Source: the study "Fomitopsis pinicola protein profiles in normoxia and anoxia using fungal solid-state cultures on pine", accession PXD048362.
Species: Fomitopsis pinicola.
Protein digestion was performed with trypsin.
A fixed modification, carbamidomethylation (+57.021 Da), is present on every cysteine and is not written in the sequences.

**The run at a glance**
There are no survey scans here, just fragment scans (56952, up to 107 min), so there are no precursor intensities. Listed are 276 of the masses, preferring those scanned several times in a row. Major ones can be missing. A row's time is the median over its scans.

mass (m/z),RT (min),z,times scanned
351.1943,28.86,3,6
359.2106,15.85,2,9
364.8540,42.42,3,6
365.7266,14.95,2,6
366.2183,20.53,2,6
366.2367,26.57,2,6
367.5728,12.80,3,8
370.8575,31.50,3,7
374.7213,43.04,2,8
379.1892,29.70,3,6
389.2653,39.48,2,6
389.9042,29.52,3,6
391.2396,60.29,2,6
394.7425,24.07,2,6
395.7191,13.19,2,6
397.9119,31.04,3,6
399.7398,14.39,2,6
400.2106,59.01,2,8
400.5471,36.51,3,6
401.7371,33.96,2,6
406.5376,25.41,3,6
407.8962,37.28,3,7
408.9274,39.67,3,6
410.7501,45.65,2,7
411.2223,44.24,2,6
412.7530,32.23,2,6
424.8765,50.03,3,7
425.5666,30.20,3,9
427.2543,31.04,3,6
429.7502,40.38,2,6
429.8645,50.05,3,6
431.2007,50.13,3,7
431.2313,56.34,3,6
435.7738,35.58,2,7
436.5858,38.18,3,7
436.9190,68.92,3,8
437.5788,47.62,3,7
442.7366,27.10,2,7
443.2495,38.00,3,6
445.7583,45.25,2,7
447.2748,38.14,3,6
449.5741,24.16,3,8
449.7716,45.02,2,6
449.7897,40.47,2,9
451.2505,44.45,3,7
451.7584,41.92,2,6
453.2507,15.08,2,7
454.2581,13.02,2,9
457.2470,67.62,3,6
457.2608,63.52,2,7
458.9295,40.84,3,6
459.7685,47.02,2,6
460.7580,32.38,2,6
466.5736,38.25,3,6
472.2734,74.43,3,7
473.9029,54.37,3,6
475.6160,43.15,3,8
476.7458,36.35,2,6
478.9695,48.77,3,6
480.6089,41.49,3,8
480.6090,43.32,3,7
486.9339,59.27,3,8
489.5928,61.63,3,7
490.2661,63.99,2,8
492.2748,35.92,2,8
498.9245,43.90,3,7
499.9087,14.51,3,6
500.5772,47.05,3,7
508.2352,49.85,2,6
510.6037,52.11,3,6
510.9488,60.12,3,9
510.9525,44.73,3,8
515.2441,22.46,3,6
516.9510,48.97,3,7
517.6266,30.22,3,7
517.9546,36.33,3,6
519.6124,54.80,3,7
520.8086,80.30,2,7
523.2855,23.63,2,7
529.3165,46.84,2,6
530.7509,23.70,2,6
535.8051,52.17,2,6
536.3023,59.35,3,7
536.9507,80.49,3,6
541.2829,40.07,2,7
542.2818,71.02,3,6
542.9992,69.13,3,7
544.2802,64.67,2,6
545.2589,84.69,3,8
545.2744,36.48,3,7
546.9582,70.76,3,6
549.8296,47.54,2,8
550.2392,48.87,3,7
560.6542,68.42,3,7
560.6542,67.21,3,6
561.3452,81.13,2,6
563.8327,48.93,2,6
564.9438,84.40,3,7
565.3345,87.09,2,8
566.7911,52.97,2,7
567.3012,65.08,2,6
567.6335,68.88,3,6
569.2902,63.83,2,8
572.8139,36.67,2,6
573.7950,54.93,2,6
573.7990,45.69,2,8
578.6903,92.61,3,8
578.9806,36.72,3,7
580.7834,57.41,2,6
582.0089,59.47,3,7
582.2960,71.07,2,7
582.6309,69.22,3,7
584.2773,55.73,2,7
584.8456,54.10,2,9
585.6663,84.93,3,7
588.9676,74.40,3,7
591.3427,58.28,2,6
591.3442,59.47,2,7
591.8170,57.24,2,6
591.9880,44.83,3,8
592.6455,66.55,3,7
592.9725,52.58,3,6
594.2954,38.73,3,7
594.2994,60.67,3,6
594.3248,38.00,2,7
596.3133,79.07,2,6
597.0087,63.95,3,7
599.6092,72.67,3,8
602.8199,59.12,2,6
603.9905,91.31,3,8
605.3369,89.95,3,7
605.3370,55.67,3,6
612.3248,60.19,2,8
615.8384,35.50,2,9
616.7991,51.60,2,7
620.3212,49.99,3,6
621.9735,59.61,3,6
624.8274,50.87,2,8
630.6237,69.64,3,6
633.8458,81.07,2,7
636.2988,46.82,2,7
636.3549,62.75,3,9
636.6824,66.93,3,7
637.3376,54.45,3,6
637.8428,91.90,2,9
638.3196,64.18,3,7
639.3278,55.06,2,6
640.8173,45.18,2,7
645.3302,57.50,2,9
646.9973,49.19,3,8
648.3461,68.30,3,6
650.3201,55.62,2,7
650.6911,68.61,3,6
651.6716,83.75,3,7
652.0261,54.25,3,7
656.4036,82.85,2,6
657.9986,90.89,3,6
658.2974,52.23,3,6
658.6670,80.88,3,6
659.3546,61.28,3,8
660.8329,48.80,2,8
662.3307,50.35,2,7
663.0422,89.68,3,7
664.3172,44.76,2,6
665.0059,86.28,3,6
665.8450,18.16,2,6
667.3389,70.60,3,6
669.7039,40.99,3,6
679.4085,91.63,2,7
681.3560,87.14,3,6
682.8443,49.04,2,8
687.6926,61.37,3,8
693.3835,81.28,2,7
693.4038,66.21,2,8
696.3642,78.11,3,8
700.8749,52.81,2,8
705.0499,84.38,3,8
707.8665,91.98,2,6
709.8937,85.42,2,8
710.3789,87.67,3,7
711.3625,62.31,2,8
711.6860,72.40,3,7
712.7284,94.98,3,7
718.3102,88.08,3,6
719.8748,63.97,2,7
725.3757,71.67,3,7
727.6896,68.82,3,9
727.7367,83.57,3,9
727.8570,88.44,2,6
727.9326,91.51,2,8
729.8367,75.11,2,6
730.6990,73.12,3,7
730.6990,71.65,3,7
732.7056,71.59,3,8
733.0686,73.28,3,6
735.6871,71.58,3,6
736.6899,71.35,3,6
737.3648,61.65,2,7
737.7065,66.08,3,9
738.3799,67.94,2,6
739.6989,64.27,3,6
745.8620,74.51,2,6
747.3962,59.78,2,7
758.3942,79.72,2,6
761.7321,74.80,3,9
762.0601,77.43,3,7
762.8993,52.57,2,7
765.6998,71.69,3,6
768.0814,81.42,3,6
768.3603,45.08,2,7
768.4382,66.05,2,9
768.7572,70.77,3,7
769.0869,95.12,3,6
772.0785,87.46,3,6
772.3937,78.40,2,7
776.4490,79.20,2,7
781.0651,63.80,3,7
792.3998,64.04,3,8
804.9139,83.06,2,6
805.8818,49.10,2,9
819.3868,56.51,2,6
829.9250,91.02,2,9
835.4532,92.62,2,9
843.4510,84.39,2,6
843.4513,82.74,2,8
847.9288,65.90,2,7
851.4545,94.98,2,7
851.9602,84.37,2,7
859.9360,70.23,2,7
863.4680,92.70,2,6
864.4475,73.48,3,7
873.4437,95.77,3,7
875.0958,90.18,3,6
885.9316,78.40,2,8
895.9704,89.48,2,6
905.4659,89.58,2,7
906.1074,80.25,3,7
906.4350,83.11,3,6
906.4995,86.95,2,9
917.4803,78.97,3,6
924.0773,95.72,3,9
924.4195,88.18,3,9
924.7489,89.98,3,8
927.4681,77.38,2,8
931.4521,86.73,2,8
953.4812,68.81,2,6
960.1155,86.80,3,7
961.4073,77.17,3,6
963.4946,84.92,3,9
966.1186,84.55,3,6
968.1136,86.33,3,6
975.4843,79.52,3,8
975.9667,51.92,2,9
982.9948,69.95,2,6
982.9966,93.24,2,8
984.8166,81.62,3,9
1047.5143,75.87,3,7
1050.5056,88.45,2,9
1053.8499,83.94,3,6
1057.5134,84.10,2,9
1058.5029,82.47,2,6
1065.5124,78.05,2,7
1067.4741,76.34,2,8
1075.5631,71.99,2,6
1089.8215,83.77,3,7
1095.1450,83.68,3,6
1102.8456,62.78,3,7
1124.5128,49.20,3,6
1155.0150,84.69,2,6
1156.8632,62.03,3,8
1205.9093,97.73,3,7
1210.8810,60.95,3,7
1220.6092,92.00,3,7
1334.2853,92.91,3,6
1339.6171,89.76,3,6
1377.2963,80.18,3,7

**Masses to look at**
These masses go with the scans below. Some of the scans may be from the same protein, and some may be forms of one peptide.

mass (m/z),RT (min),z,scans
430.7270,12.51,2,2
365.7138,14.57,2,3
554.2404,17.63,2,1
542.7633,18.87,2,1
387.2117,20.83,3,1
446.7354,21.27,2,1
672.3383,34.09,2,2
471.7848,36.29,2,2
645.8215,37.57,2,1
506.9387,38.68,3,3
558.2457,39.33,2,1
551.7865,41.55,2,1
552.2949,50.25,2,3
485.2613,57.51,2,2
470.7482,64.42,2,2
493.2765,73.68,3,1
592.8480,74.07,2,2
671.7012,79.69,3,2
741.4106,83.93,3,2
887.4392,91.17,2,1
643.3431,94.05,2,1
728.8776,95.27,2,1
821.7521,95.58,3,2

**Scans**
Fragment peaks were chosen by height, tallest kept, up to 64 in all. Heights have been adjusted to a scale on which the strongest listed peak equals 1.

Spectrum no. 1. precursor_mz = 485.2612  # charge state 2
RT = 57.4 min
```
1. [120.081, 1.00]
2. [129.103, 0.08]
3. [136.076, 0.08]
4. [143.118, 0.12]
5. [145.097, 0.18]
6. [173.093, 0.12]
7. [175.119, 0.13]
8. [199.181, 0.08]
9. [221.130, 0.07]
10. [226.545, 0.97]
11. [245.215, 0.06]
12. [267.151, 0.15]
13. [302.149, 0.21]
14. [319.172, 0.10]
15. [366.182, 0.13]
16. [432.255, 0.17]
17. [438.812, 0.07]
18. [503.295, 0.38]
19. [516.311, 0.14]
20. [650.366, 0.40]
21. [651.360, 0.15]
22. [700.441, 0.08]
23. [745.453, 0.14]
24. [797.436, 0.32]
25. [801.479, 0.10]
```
What each peak is:
* 175.119 = y1+
* 319.172 = y3+
* 432.255 = y4+
* 503.295 = y5+
* 650.366 = y6+
* 797.436 = y7+
* 173.093 = b2+
* 651.360 = b6+
* 302.149 = b3-H2O+
* 145.097 = a2+
* 366.182 = int(FFA)
* 120.081 = Imm-F
Plausible peptides:
- ATFFAIGSR, probability 0.99
Source protein: chitin deacetylase (FOMPIDRAFT_148786, S8FL90, Fomitopsis schrenkii)

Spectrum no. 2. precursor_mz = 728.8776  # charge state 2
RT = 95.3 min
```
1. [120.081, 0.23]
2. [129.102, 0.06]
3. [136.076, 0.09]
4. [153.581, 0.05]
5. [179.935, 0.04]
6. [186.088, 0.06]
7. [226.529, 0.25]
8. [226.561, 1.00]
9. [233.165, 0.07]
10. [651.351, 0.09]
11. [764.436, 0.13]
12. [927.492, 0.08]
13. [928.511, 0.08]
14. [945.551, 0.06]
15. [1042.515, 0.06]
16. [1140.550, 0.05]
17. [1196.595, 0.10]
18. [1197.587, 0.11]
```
What each peak is:
* 651.351 = y5+
* 764.436 = y6+
* 927.492 = y7+
* 1042.515 = y8+
* 1196.595 = y10+
* 233.165 = a2+
* 120.081 = Imm-F
* 136.076 = Imm-Y
Plausible peptides:
- LFGPDYLEVFTR, probability 0.90
Source protein: Ceramide very long chain fatty acid hydroxylase (FOMPIDRAFT_1025049, S8F714, Fomitopsis schrenkii)

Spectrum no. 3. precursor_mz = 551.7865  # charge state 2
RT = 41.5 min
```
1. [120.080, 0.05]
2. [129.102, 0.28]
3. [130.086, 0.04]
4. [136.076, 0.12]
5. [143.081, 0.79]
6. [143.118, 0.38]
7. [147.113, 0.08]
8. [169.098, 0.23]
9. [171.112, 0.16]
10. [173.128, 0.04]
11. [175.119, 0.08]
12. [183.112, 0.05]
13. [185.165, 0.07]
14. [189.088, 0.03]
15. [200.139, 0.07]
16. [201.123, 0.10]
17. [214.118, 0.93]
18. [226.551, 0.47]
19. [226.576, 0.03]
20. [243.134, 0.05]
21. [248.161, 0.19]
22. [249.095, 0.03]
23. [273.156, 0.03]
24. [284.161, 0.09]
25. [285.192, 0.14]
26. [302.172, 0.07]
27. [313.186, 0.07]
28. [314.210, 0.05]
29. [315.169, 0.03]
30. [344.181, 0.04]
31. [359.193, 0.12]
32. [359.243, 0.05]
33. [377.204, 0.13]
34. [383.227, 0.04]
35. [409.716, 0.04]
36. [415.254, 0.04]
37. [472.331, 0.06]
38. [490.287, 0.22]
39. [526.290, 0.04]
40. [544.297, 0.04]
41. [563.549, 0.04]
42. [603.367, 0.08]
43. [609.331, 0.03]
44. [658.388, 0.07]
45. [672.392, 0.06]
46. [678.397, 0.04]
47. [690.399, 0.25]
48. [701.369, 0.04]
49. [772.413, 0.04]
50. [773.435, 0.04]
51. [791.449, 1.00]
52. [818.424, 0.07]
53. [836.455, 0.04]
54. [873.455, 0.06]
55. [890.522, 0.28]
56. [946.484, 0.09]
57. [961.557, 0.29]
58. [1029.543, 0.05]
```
What each peak is:
* 175.119 = y1+
* 359.243 = y3+
* 472.331 = y4+
* 658.388 = y6+
* 818.424 = y7+
* 409.716 = y7++
* 946.484 = y9+
* 214.118 = b3+
* 129.102 = a2+
Plausible peptides:
- GVGACADLALR, probability 0.98
Source protein: Uncharacterized protein (FOMPIDRAFT_98264, S8DK41, Fomitopsis schrenkii)

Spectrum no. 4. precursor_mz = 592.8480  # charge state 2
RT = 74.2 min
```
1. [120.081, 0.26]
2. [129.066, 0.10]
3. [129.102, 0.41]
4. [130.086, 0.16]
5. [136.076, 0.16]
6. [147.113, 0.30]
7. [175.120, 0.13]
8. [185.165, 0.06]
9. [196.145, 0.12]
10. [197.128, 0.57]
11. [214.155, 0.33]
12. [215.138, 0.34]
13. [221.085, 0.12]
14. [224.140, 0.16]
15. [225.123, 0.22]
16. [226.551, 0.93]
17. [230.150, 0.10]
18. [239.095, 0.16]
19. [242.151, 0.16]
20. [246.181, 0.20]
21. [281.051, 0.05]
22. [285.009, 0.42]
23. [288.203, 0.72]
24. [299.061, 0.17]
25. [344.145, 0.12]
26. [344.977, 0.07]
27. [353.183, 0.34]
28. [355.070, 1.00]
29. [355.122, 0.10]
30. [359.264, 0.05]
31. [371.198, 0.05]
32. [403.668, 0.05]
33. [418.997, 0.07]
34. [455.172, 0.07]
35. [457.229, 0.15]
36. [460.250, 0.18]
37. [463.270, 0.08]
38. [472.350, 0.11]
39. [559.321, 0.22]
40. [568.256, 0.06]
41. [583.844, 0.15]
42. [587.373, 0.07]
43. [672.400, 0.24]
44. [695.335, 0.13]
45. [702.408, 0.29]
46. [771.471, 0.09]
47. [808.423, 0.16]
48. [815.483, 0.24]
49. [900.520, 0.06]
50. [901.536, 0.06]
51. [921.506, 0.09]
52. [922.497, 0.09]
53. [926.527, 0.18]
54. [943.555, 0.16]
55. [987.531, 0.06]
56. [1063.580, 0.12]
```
What each peak is:
* 147.113 = y1+
* 246.181 = y2+
* 359.264 = y3+
* 472.350 = y4+
* 587.373 = y5+
* 702.408 = y6+
* 815.483 = y7+
* 943.555 = y8+
* 242.151 = b2+
* 129.102 = y1-H2O+
* 130.086 = y1-NH3+
* 926.527 = y8-NH3+
* 463.270 = y8-H2O++
* 224.140 = b2-H2O+
* 225.123 = b2-NH3+
* 353.183 = b3-NH3+
* 695.335 = b6-H2O+
* 808.423 = b7-H2O+
* 921.506 = b8-H2O+
* 922.497 = b8-NH3+
* 214.155 = a2+
* 583.844 = prec-H2O++
* 344.145 = int(IDD)
* 457.229 = int(IDDL)
Plausible peptides:
- QLQIDDLLVK, probability 0.99
Source protein: Cytoskeleton assembly control protein (FOMPIDRAFT_1144834, S8EA64, Fomitopsis schrenkii)
Looks chimeric with: EIQLTKYEVLVGDIR [z=3] - y1+ 175.120, y2+ 288.203, y4+ 460.250, y5+ 559.321, y6+ 672.400, y7+ 771.471, y8+ 900.520, y9+ 1063.580

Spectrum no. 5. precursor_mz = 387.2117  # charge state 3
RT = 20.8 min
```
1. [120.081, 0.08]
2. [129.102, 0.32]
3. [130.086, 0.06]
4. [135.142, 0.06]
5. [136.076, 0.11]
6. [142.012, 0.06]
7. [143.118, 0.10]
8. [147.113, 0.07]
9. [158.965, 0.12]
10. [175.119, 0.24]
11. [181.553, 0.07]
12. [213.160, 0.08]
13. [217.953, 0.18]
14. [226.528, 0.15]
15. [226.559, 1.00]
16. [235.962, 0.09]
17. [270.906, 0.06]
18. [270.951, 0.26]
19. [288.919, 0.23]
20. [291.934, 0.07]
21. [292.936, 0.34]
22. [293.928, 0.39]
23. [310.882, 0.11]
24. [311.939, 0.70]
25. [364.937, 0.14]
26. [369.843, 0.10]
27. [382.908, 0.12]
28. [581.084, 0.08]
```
What each peak is: none made
Plausible peptides: none found

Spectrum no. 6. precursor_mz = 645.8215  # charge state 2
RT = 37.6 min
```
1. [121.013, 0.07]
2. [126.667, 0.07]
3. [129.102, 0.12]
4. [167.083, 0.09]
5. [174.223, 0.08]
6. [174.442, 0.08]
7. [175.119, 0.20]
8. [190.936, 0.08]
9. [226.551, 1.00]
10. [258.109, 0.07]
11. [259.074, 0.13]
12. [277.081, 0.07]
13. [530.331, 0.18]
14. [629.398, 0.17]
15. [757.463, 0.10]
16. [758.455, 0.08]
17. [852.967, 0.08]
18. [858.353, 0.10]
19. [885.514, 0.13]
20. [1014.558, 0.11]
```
What each peak is:
* 175.119 = y1+
* 530.331 = y4+
* 629.398 = y5+
* 757.463 = y6+
* 885.514 = y7+
* 1014.558 = y8+
* 277.081 = b2+
* 259.074 = b2-H2O+
Plausible peptides:
- EM(+15.99)EQQVEILR, probability 0.99
Source protein: Cytoskeleton assembly control protein (FOMPIDRAFT_1144834, S8EA64, Fomitopsis schrenkii)

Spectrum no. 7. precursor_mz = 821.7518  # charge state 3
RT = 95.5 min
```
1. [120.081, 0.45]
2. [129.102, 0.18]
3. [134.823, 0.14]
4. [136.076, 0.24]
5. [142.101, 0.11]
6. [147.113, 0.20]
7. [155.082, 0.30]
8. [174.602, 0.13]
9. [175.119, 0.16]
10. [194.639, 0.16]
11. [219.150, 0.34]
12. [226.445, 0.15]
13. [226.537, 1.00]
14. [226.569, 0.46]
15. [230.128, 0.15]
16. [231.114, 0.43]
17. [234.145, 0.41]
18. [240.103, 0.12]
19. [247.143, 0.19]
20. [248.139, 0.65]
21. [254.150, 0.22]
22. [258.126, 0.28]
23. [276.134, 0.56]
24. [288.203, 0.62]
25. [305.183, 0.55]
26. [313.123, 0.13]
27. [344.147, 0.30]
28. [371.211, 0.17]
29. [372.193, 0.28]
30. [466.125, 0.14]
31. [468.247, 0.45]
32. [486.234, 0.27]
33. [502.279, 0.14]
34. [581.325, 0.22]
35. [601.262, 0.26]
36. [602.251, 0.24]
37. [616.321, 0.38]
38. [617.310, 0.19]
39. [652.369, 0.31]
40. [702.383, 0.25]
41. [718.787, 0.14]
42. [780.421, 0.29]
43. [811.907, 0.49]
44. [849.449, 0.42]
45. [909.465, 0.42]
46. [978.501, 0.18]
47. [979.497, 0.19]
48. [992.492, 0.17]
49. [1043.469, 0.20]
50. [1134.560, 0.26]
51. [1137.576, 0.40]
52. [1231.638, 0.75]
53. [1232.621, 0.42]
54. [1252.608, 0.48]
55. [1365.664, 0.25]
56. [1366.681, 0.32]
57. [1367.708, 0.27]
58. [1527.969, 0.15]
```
What each peak is:
* 175.119 = y1+
* 288.203 = y2+
* 702.383 = y6+
* 849.449 = y7+
* 978.501 = y8+
* 1134.560 = y10+
* 1231.638 = y11+
* 616.321 = y11++
* 247.143 = b2+
* 1232.621 = b12+
* 219.150 = a2+
* 254.150 = int(PGV)
* 120.081 = Imm-F
* 979.497 = y8+ iso1
Plausible peptides:
- FVAESTLENVAAPGVEFGELDLR, probability 0.90
Source protein: Uncharacterized protein (FOMPIDRAFT_98264, S8DK41, Fomitopsis schrenkii)

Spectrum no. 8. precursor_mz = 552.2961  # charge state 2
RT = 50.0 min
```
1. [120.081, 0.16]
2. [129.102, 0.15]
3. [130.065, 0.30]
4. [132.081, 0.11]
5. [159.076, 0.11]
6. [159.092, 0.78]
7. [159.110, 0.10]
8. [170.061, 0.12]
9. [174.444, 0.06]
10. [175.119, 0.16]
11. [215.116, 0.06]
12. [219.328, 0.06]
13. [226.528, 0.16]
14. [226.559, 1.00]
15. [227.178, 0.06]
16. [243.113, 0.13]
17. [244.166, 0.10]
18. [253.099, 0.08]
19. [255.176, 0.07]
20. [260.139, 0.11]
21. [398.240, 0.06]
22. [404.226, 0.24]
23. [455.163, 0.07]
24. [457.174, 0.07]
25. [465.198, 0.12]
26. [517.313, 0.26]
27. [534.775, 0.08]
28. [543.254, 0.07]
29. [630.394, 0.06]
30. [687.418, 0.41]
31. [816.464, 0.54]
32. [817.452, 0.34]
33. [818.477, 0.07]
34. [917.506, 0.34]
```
What each peak is:
* 175.119 = y1+
* 404.226 = y4+
* 517.313 = y5+
* 630.394 = y6+
* 687.418 = y7+
* 816.464 = y8+
* 917.506 = y9+
* 260.139 = a2+
* 159.076 = int(SA)
* 227.178 = int(LI)
* 159.092 = Imm-W
Plausible peptides:
- WTEGLISAAR, probability 0.99
Source protein: Cytoskeleton assembly control protein (FOMPIDRAFT_1144834, S8EA64, Fomitopsis schrenkii)

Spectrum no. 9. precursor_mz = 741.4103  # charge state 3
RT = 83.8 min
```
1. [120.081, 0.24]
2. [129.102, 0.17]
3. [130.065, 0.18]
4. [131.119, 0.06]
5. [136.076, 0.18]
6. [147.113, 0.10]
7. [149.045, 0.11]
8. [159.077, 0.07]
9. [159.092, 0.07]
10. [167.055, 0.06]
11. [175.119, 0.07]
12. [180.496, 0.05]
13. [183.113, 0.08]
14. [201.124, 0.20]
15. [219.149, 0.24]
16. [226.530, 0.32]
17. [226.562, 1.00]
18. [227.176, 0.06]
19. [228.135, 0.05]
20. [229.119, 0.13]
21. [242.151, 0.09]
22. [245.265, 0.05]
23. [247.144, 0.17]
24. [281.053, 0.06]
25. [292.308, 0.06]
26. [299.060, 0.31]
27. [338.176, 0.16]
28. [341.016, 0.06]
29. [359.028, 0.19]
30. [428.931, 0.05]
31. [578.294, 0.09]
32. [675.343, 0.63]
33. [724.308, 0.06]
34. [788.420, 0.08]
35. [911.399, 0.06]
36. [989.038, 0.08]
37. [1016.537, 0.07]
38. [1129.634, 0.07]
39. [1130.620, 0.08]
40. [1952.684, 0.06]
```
What each peak is:
* 175.119 = y1+
* 578.294 = y5+
* 675.343 = y6+
* 338.176 = y6++
* 788.420 = y7+
* 1016.537 = y9+
* 1129.634 = y10+
* 247.144 = b2+
* 219.149 = a2+
* 120.081 = Imm-F
* 136.076 = Imm-Y
Plausible peptides:
- VFLNLQSYKLDLLPSSTQR, probability 0.90
Source protein: Cytoskeleton assembly control protein (FOMPIDRAFT_1144834, S8EA64, Fomitopsis schrenkii)

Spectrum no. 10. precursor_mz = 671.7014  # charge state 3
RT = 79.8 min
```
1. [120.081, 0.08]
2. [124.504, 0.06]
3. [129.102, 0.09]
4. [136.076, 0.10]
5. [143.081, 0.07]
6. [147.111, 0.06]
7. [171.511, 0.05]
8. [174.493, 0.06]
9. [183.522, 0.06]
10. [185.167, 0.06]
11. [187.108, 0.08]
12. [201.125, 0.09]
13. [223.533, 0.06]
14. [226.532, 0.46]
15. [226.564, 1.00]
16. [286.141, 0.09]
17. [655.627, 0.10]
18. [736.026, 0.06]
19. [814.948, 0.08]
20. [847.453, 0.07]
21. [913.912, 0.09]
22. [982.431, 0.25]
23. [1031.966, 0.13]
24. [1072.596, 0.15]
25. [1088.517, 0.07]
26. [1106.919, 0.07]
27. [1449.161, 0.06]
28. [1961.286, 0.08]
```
What each peak is:
* 147.111 = y1+
* 847.453 = y7+
* 1072.596 = y9+
* 814.948 = y15++
* 143.081 = b2+
* 129.102 = y1-H2O+
* 120.081 = Imm-F
Plausible peptides:
- AALEALGSDIPKPEFVDLK, probability 0.90
Source protein: Isopropylmalate dehydrogenase-like domain-containing protein (FOMPIDRAFT_1022714, S8EHT9, Fomitopsis schrenkii)

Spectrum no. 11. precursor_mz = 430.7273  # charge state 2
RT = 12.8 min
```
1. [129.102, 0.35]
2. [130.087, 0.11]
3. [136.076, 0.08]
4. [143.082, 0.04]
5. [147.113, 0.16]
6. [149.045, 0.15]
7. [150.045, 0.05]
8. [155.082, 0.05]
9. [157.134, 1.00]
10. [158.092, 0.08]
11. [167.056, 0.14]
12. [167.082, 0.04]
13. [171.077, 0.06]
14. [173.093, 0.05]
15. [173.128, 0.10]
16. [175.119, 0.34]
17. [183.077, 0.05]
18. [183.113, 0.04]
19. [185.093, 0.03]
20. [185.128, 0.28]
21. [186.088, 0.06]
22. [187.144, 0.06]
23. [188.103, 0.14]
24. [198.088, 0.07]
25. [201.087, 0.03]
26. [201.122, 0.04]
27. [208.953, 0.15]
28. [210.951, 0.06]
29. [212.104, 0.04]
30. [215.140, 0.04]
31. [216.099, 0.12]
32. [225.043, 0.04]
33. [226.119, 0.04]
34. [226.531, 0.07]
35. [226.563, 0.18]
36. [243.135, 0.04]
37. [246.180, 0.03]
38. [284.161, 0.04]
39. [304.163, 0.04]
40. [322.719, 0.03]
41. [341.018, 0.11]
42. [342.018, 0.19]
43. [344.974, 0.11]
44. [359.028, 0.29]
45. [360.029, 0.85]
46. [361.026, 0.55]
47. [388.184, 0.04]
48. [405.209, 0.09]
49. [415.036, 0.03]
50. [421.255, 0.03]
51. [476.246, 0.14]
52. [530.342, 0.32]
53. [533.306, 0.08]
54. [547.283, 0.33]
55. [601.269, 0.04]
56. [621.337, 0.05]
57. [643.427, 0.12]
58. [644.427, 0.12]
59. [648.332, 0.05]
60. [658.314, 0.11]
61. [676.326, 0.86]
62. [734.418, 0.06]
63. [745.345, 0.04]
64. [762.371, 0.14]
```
What each peak is:
* 175.119 = y1+
* 304.163 = y2+
* 405.209 = y3+
* 476.246 = y4+
* 547.283 = y5+
* 676.326 = y6+
* 185.128 = b2+
* 158.092 = y1-NH3+
* 388.184 = y3-NH3+
* 658.314 = y6-H2O+
* 157.134 = a2+
Plausible peptides:
- AIEAATER, probability 0.99
Source protein: Cytoskeleton assembly control protein (FOMPIDRAFT_1144834, S8EA64, Fomitopsis schrenkii)

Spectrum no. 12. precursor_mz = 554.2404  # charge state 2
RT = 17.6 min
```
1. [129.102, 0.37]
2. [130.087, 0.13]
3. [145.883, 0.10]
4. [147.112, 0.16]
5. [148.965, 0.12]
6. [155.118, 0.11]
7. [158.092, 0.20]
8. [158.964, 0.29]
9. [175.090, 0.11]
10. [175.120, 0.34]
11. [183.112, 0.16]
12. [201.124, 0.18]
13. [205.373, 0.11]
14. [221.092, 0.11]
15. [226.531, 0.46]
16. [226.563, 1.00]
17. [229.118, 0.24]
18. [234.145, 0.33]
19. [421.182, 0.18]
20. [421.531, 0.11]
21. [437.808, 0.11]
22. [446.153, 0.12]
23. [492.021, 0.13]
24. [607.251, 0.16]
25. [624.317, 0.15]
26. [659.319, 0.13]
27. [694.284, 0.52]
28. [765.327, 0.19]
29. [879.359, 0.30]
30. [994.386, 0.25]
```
What each peak is:
* 175.120 = y1+
* 421.182 = y3+
* 607.251 = y5+
* 694.284 = y6+
* 765.327 = y7+
* 879.359 = y8+
* 994.386 = y9+
* 229.118 = b2+
* 158.092 = y1-NH3+
* 201.124 = a2+
Plausible peptides:
- LDNASADMDR, probability 0.99
Source protein: Cytoskeleton assembly control protein (FOMPIDRAFT_1144834, S8EA64, Fomitopsis schrenkii)

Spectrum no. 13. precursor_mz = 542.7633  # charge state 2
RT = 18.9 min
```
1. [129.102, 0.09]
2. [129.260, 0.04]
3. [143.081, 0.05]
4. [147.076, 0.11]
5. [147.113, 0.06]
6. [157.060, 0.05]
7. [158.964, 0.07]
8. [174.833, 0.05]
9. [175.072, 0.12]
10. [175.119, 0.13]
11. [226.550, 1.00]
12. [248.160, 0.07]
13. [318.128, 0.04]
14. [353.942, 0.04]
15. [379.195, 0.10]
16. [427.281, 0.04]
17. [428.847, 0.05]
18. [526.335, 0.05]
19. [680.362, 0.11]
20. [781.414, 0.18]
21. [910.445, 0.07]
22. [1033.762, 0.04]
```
What each peak is:
* 147.113 = y1+
* 248.160 = y2+
* 379.195 = y3+
* 680.362 = y6+
* 781.414 = y7+
* 910.445 = y8+
* 175.072 = b2+
* 129.102 = y1-H2O+
* 157.060 = b2-H2O+
* 147.076 = a2+
* 318.128 = int(SET)
Plausible peptides:
- SSETSTIMTK, probability 0.99
Source protein: Cytoskeleton assembly control protein (FOMPIDRAFT_1144834, S8EA64, Fomitopsis schrenkii)

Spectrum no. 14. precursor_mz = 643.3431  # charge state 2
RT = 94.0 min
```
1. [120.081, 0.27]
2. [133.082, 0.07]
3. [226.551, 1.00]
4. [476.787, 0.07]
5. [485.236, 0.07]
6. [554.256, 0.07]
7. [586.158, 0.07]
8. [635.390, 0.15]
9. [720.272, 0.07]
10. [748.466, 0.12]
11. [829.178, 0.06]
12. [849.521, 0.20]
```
What each peak is:
* 635.390 = y5+
* 748.466 = y6+
* 849.521 = y7+
* 120.081 = Imm-F
Plausible peptides:
- DSSFTLYALIR, probability 0.90
Source protein: Uncharacterized protein (FOMPIDRAFT_98264, S8DK41, Fomitopsis schrenkii)

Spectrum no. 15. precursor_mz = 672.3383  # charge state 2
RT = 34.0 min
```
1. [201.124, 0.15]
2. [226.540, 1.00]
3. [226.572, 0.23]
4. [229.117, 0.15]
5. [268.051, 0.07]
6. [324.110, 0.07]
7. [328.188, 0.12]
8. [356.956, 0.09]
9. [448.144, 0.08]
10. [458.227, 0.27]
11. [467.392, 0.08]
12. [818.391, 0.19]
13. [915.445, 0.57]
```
What each peak is:
* 818.391 = y8+
* 915.445 = y9+
* 458.227 = y9++
* 229.117 = b2+
* 328.188 = b3+
* 201.124 = a2+
Plausible peptides:
- LDVTPPTDSAEAK, probability 0.90
Source protein: chitin deacetylase (FOMPIDRAFT_148786, S8FL90, Fomitopsis schrenkii)

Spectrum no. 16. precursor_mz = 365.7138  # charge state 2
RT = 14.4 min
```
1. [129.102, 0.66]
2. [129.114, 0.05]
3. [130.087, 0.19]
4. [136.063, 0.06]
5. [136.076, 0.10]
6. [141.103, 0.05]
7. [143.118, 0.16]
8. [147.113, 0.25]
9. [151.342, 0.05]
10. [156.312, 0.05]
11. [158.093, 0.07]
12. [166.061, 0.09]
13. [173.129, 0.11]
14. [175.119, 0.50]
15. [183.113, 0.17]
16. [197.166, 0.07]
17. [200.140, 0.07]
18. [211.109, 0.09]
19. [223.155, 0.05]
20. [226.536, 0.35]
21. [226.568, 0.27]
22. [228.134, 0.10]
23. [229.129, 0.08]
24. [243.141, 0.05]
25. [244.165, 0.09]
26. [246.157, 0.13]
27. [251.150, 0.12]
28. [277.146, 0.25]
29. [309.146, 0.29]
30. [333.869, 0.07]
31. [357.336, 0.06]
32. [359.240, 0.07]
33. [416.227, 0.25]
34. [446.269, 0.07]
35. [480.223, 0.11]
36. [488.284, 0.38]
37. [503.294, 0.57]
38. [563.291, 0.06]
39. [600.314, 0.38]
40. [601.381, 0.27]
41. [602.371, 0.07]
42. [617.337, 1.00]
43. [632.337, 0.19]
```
What each peak is:
* 175.119 = y1+
* 246.157 = y2+
* 359.240 = y3+
* 446.269 = y4+
* 503.294 = y5+
* 617.337 = y6+
* 228.134 = b2+
* 158.093 = y1-NH3+
* 229.129 = y2-NH3+
* 600.314 = y6-NH3+
* 211.109 = b2-NH3+
* 200.140 = a2+
* 129.114 = Imm-R
Plausible peptides:
- INGSLAR, probability 0.98
Source protein: 40S ribosomal protein S25 (FOMPIDRAFT_1022498, S8EII4, Fomitopsis schrenkii)

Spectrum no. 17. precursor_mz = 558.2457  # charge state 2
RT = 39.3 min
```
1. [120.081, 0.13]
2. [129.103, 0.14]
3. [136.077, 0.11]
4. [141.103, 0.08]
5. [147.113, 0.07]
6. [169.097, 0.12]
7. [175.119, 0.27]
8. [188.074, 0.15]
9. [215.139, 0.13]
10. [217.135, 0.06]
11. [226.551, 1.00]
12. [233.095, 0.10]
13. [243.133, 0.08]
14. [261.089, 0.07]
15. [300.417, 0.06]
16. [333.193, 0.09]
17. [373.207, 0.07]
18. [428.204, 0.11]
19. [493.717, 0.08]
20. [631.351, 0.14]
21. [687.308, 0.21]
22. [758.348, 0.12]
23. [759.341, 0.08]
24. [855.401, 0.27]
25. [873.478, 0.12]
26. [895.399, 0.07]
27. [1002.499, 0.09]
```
What each peak is: none made
Plausible peptides: no confident match

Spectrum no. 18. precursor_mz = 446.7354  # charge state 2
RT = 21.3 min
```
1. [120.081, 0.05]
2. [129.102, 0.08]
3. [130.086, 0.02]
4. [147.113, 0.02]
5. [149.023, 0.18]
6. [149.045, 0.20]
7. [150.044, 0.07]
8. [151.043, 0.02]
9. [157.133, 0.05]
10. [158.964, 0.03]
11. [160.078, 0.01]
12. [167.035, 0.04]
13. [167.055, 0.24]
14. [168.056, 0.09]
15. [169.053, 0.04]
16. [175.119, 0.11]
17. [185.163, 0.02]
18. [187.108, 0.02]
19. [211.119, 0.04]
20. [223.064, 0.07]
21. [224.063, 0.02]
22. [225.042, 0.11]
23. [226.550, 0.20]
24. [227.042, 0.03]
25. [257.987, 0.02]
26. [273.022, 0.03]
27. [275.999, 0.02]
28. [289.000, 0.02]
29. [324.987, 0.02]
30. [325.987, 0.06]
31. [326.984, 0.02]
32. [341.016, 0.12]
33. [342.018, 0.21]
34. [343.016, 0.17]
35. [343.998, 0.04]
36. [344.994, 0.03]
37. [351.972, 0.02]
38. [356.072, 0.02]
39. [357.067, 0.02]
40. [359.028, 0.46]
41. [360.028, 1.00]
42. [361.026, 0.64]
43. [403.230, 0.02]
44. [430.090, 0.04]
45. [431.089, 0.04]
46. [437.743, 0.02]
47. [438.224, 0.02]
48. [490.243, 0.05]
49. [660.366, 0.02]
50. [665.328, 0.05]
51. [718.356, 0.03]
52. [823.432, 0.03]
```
What each peak is:
* 175.119 = y1+
* 403.230 = y3+
* 665.328 = y5+
* 490.243 = b4+
* 718.356 = b6+
* 211.119 = b2-NH3+
* 438.224 = prec-NH3++
* 120.081 = Imm-F
Plausible peptides:
- ARFDLDR, probability 0.65
Source protein: Cytoskeleton assembly control protein (FOMPIDRAFT_1144834, S8EA64, Fomitopsis schrenkii), if the peptide is right

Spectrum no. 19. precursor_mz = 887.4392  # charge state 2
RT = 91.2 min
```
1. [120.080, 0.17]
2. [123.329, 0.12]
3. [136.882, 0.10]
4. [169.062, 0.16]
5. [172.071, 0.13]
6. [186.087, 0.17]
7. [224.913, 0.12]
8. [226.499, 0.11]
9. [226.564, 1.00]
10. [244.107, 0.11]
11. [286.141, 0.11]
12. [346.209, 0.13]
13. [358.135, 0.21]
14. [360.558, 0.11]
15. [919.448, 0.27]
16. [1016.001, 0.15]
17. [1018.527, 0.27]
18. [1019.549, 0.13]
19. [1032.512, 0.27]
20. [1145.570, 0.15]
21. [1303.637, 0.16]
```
What each peak is:
* 346.209 = y4+
* 919.448 = y9+
* 1018.527 = y10+
* 1303.637 = y13+
* 186.087 = b2+
* 358.135 = b4+
* 169.062 = b2-NH3+
* 286.141 = int(GDL)
Plausible peptides:
- ANGDLGDIVEAEMLGAAK, probability 0.45
- ANGDIGDIVEAEMLGAAK, probability 0.45
Mass alone cannot separate the I and L versions.
Source protein: Cytoskeleton assembly control protein (FOMPIDRAFT_1144834, S8EA64, Fomitopsis schrenkii)

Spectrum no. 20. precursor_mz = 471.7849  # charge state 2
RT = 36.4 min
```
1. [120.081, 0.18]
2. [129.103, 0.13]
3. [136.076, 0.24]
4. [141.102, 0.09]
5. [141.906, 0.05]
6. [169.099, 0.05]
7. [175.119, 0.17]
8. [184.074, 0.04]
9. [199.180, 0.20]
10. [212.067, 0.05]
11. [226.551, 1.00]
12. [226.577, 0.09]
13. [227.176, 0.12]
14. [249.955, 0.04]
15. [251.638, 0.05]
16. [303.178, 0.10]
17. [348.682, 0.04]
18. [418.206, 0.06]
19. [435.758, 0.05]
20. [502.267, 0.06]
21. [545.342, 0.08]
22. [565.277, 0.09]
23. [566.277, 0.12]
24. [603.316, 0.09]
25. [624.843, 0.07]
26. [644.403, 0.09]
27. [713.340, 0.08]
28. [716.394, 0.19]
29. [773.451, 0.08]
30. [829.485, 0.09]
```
What each peak is:
* 175.119 = y1+
* 502.267 = y4+
* 251.638 = y4++
* 603.316 = y5+
* 716.394 = y6+
* 829.485 = y7+
* 227.176 = b2+
* 199.180 = a2+
Plausible peptides:
- ILLTPTER, probability 0.95
Source protein: Mitochondrial carrier (DAEQUDRAFT_723232, A0A165SJ39, Daedalea quercina)

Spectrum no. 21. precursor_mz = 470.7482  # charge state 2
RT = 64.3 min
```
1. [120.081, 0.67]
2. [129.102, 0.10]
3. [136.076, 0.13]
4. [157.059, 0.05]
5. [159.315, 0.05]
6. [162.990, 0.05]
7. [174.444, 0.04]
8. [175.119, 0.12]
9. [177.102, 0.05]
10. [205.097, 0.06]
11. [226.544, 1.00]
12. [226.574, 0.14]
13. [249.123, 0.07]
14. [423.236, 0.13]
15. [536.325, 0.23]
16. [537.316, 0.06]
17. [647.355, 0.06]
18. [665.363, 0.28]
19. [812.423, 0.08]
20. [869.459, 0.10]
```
What each peak is:
* 175.119 = y1+
* 423.236 = y3+
* 536.325 = y4+
* 665.363 = y5+
* 812.423 = y6+
* 869.459 = y7+
* 647.355 = y5-H2O+
* 177.102 = int(GF-CO)
* 205.097 = int(GF)
* 249.123 = int(FT)
* 120.081 = Imm-F
Plausible peptides:
- AGFELFTR, probability 0.99
Source protein: Isopropylmalate dehydrogenase-like domain-containing protein (FOMPIDRAFT_1022714, S8EHT9, Fomitopsis schrenkii)

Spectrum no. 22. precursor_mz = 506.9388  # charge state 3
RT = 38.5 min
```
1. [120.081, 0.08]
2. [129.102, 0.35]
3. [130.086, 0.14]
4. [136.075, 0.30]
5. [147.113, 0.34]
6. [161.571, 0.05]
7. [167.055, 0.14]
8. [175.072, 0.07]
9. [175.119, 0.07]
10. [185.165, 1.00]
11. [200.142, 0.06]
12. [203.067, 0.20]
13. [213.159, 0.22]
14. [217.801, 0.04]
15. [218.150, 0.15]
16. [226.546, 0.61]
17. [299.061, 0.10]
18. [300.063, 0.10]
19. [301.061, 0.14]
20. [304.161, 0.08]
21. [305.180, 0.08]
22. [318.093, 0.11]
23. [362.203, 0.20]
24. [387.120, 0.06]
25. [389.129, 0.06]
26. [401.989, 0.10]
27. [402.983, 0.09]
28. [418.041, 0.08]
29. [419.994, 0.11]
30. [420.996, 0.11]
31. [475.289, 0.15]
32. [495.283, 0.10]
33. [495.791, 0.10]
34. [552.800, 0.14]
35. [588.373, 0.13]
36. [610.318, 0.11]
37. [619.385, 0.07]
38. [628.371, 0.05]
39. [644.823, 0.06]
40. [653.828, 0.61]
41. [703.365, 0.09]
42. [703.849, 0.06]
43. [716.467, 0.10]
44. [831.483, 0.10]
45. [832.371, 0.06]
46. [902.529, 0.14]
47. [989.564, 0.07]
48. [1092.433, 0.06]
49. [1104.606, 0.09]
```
What each peak is:
* 147.113 = y1+
* 218.150 = y2+
* 305.180 = y3+
* 362.203 = y4+
* 475.289 = y5+
* 588.373 = y6+
* 716.467 = y7+
* 831.483 = y8+
* 902.529 = y9+
* 989.564 = y10+
* 495.283 = y10++
* 1104.606 = y11+
* 552.800 = y11++
* 610.318 = y12++
* 653.828 = y13++
* 703.365 = y14++
* 213.159 = b2+
* 129.102 = y1-H2O+
* 130.086 = y1-NH3+
* 644.823 = y13-H2O++
* 185.165 = a2+
* 175.072 = int(SD-CO)
* 203.067 = int(SD)
* 318.093 = int(SDD)
* 389.129 = int(DDSA)
Plausible peptides:
- LVSDDSADKLIGSAK, probability 0.99
Source protein: Cytoskeleton assembly control protein (FOMPIDRAFT_1144834, S8EA64, Fomitopsis schrenkii)

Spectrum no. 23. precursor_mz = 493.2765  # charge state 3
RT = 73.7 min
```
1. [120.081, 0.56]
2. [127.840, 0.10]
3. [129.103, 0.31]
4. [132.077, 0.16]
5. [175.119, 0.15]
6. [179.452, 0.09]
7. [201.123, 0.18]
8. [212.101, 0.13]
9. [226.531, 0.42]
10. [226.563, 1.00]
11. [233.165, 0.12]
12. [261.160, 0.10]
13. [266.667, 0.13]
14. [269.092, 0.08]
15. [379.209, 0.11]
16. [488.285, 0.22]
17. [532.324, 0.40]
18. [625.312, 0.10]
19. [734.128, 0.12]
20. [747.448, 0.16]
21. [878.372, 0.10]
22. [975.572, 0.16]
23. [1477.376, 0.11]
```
What each peak is:
* 175.119 = y1+
* 532.324 = y4+
* 266.667 = y4++
* 747.448 = y6+
* 975.572 = y8+
* 488.285 = y8++
* 120.081 = Imm-F
Plausible peptides:
- NQFLDLSKPLFR, probability 0.90
Source protein: Ceramide very long chain fatty acid hydroxylase (FOMPIDRAFT_1025049, S8F714, Fomitopsis schrenkii)

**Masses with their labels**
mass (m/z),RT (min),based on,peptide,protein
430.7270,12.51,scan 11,AIEAATER,Cytoskeleton assembly control protein (S8EA64)
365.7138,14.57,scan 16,INGSLAR,40S ribosomal protein S25 (S8EII4)
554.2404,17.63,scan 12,LDNASADMDR,Cytoskeleton assembly control protein (S8EA64)
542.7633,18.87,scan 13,SSETSTIMTK,Cytoskeleton assembly control protein (S8EA64)
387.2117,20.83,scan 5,unlabelled,-
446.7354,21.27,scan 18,ARFDLDR (uncertain),"Cytoskeleton assembly control protein (S8EA64), if the peptide is right"
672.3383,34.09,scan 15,LDVTPPTDSAEAK,chitin deacetylase (S8FL90)
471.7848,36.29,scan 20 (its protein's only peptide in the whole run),ILLTPTER,Mitochondrial carrier (A0A165SJ39) (rests on one peptide)
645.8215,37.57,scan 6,EM(+15.99)EQQVEILR,Cytoskeleton assembly control protein (S8EA64)
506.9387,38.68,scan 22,LVSDDSADKLIGSAK,Cytoskeleton assembly control protein (S8EA64)
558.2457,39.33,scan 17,unlabelled,-
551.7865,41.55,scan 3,GVGACADLALR,Uncharacterized protein (S8DK41)
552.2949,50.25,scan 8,WTEGLISAAR,Cytoskeleton assembly control protein (S8EA64)
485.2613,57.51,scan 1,ATFFAIGSR,chitin deacetylase (S8FL90)
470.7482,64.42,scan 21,AGFELFTR,Isopropylmalate dehydrogenase-like domain-containing protein (S8EHT9)
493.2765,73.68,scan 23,NQFLDLSKPLFR,Ceramide very long chain fatty acid hydroxylase (S8F714)
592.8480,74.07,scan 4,QLQIDDLLVK,Cytoskeleton assembly control protein (S8EA64)
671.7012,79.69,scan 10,AALEALGSDIPKPEFVDLK,Isopropylmalate dehydrogenase-like domain-containing protein (S8EHT9)
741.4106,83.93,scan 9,VFLNLQSYKLDLLPSSTQR,Cytoskeleton assembly control protein (S8EA64)
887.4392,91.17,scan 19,ANGDLGDIVEAEMLGAAK (I or L uncertain),Cytoskeleton assembly control protein (S8EA64)
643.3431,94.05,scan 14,DSSFTLYALIR,Uncharacterized protein (S8DK41)
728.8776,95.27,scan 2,LFGPDYLEVFTR,Ceramide very long chain fatty acid hydroxylase (S8F714)
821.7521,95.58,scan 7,FVAESTLENVAAPGVEFGELDLR,Uncharacterized protein (S8DK41)

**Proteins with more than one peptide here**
- Scans 1 and 15: 2 peptides of chitin deacetylase (FOMPIDRAFT_148786, S8FL90, Fomitopsis schrenkii). These scans cover residues 117-129 and 217-225 of its 479 residues.
- Scans 2 and 23: 2 peptides of Ceramide very long chain fatty acid hydroxylase (FOMPIDRAFT_1025049, S8F714, Fomitopsis schrenkii). These scans cover residues 114-125 and 153-164 of its 372 residues.
- Scans 3, 7 and 14: 3 peptides of Uncharacterized protein (FOMPIDRAFT_98264, S8DK41, Fomitopsis schrenkii). These scans cover residues 169-191, 197-207 and 338-348 of its 679 residues.
- Scans 4, 6, 8, 9, 11, 12, 13, 19 and 22: 9 peptides of Cytoskeleton assembly control protein (FOMPIDRAFT_1144834, S8EA64, Fomitopsis schrenkii). These scans cover residues 557-566, 582-601, 748-762, 771-789, 827-852, 922-931 and 1034-1043 of its 1069 residues. Scan 18 may belong here too.
- Scans 10 and 21: 2 peptides of Isopropylmalate dehydrogenase-like domain-containing protein (FOMPIDRAFT_1022714, S8EHT9, Fomitopsis schrenkii). These scans cover residues 32-58 of its 354 residues.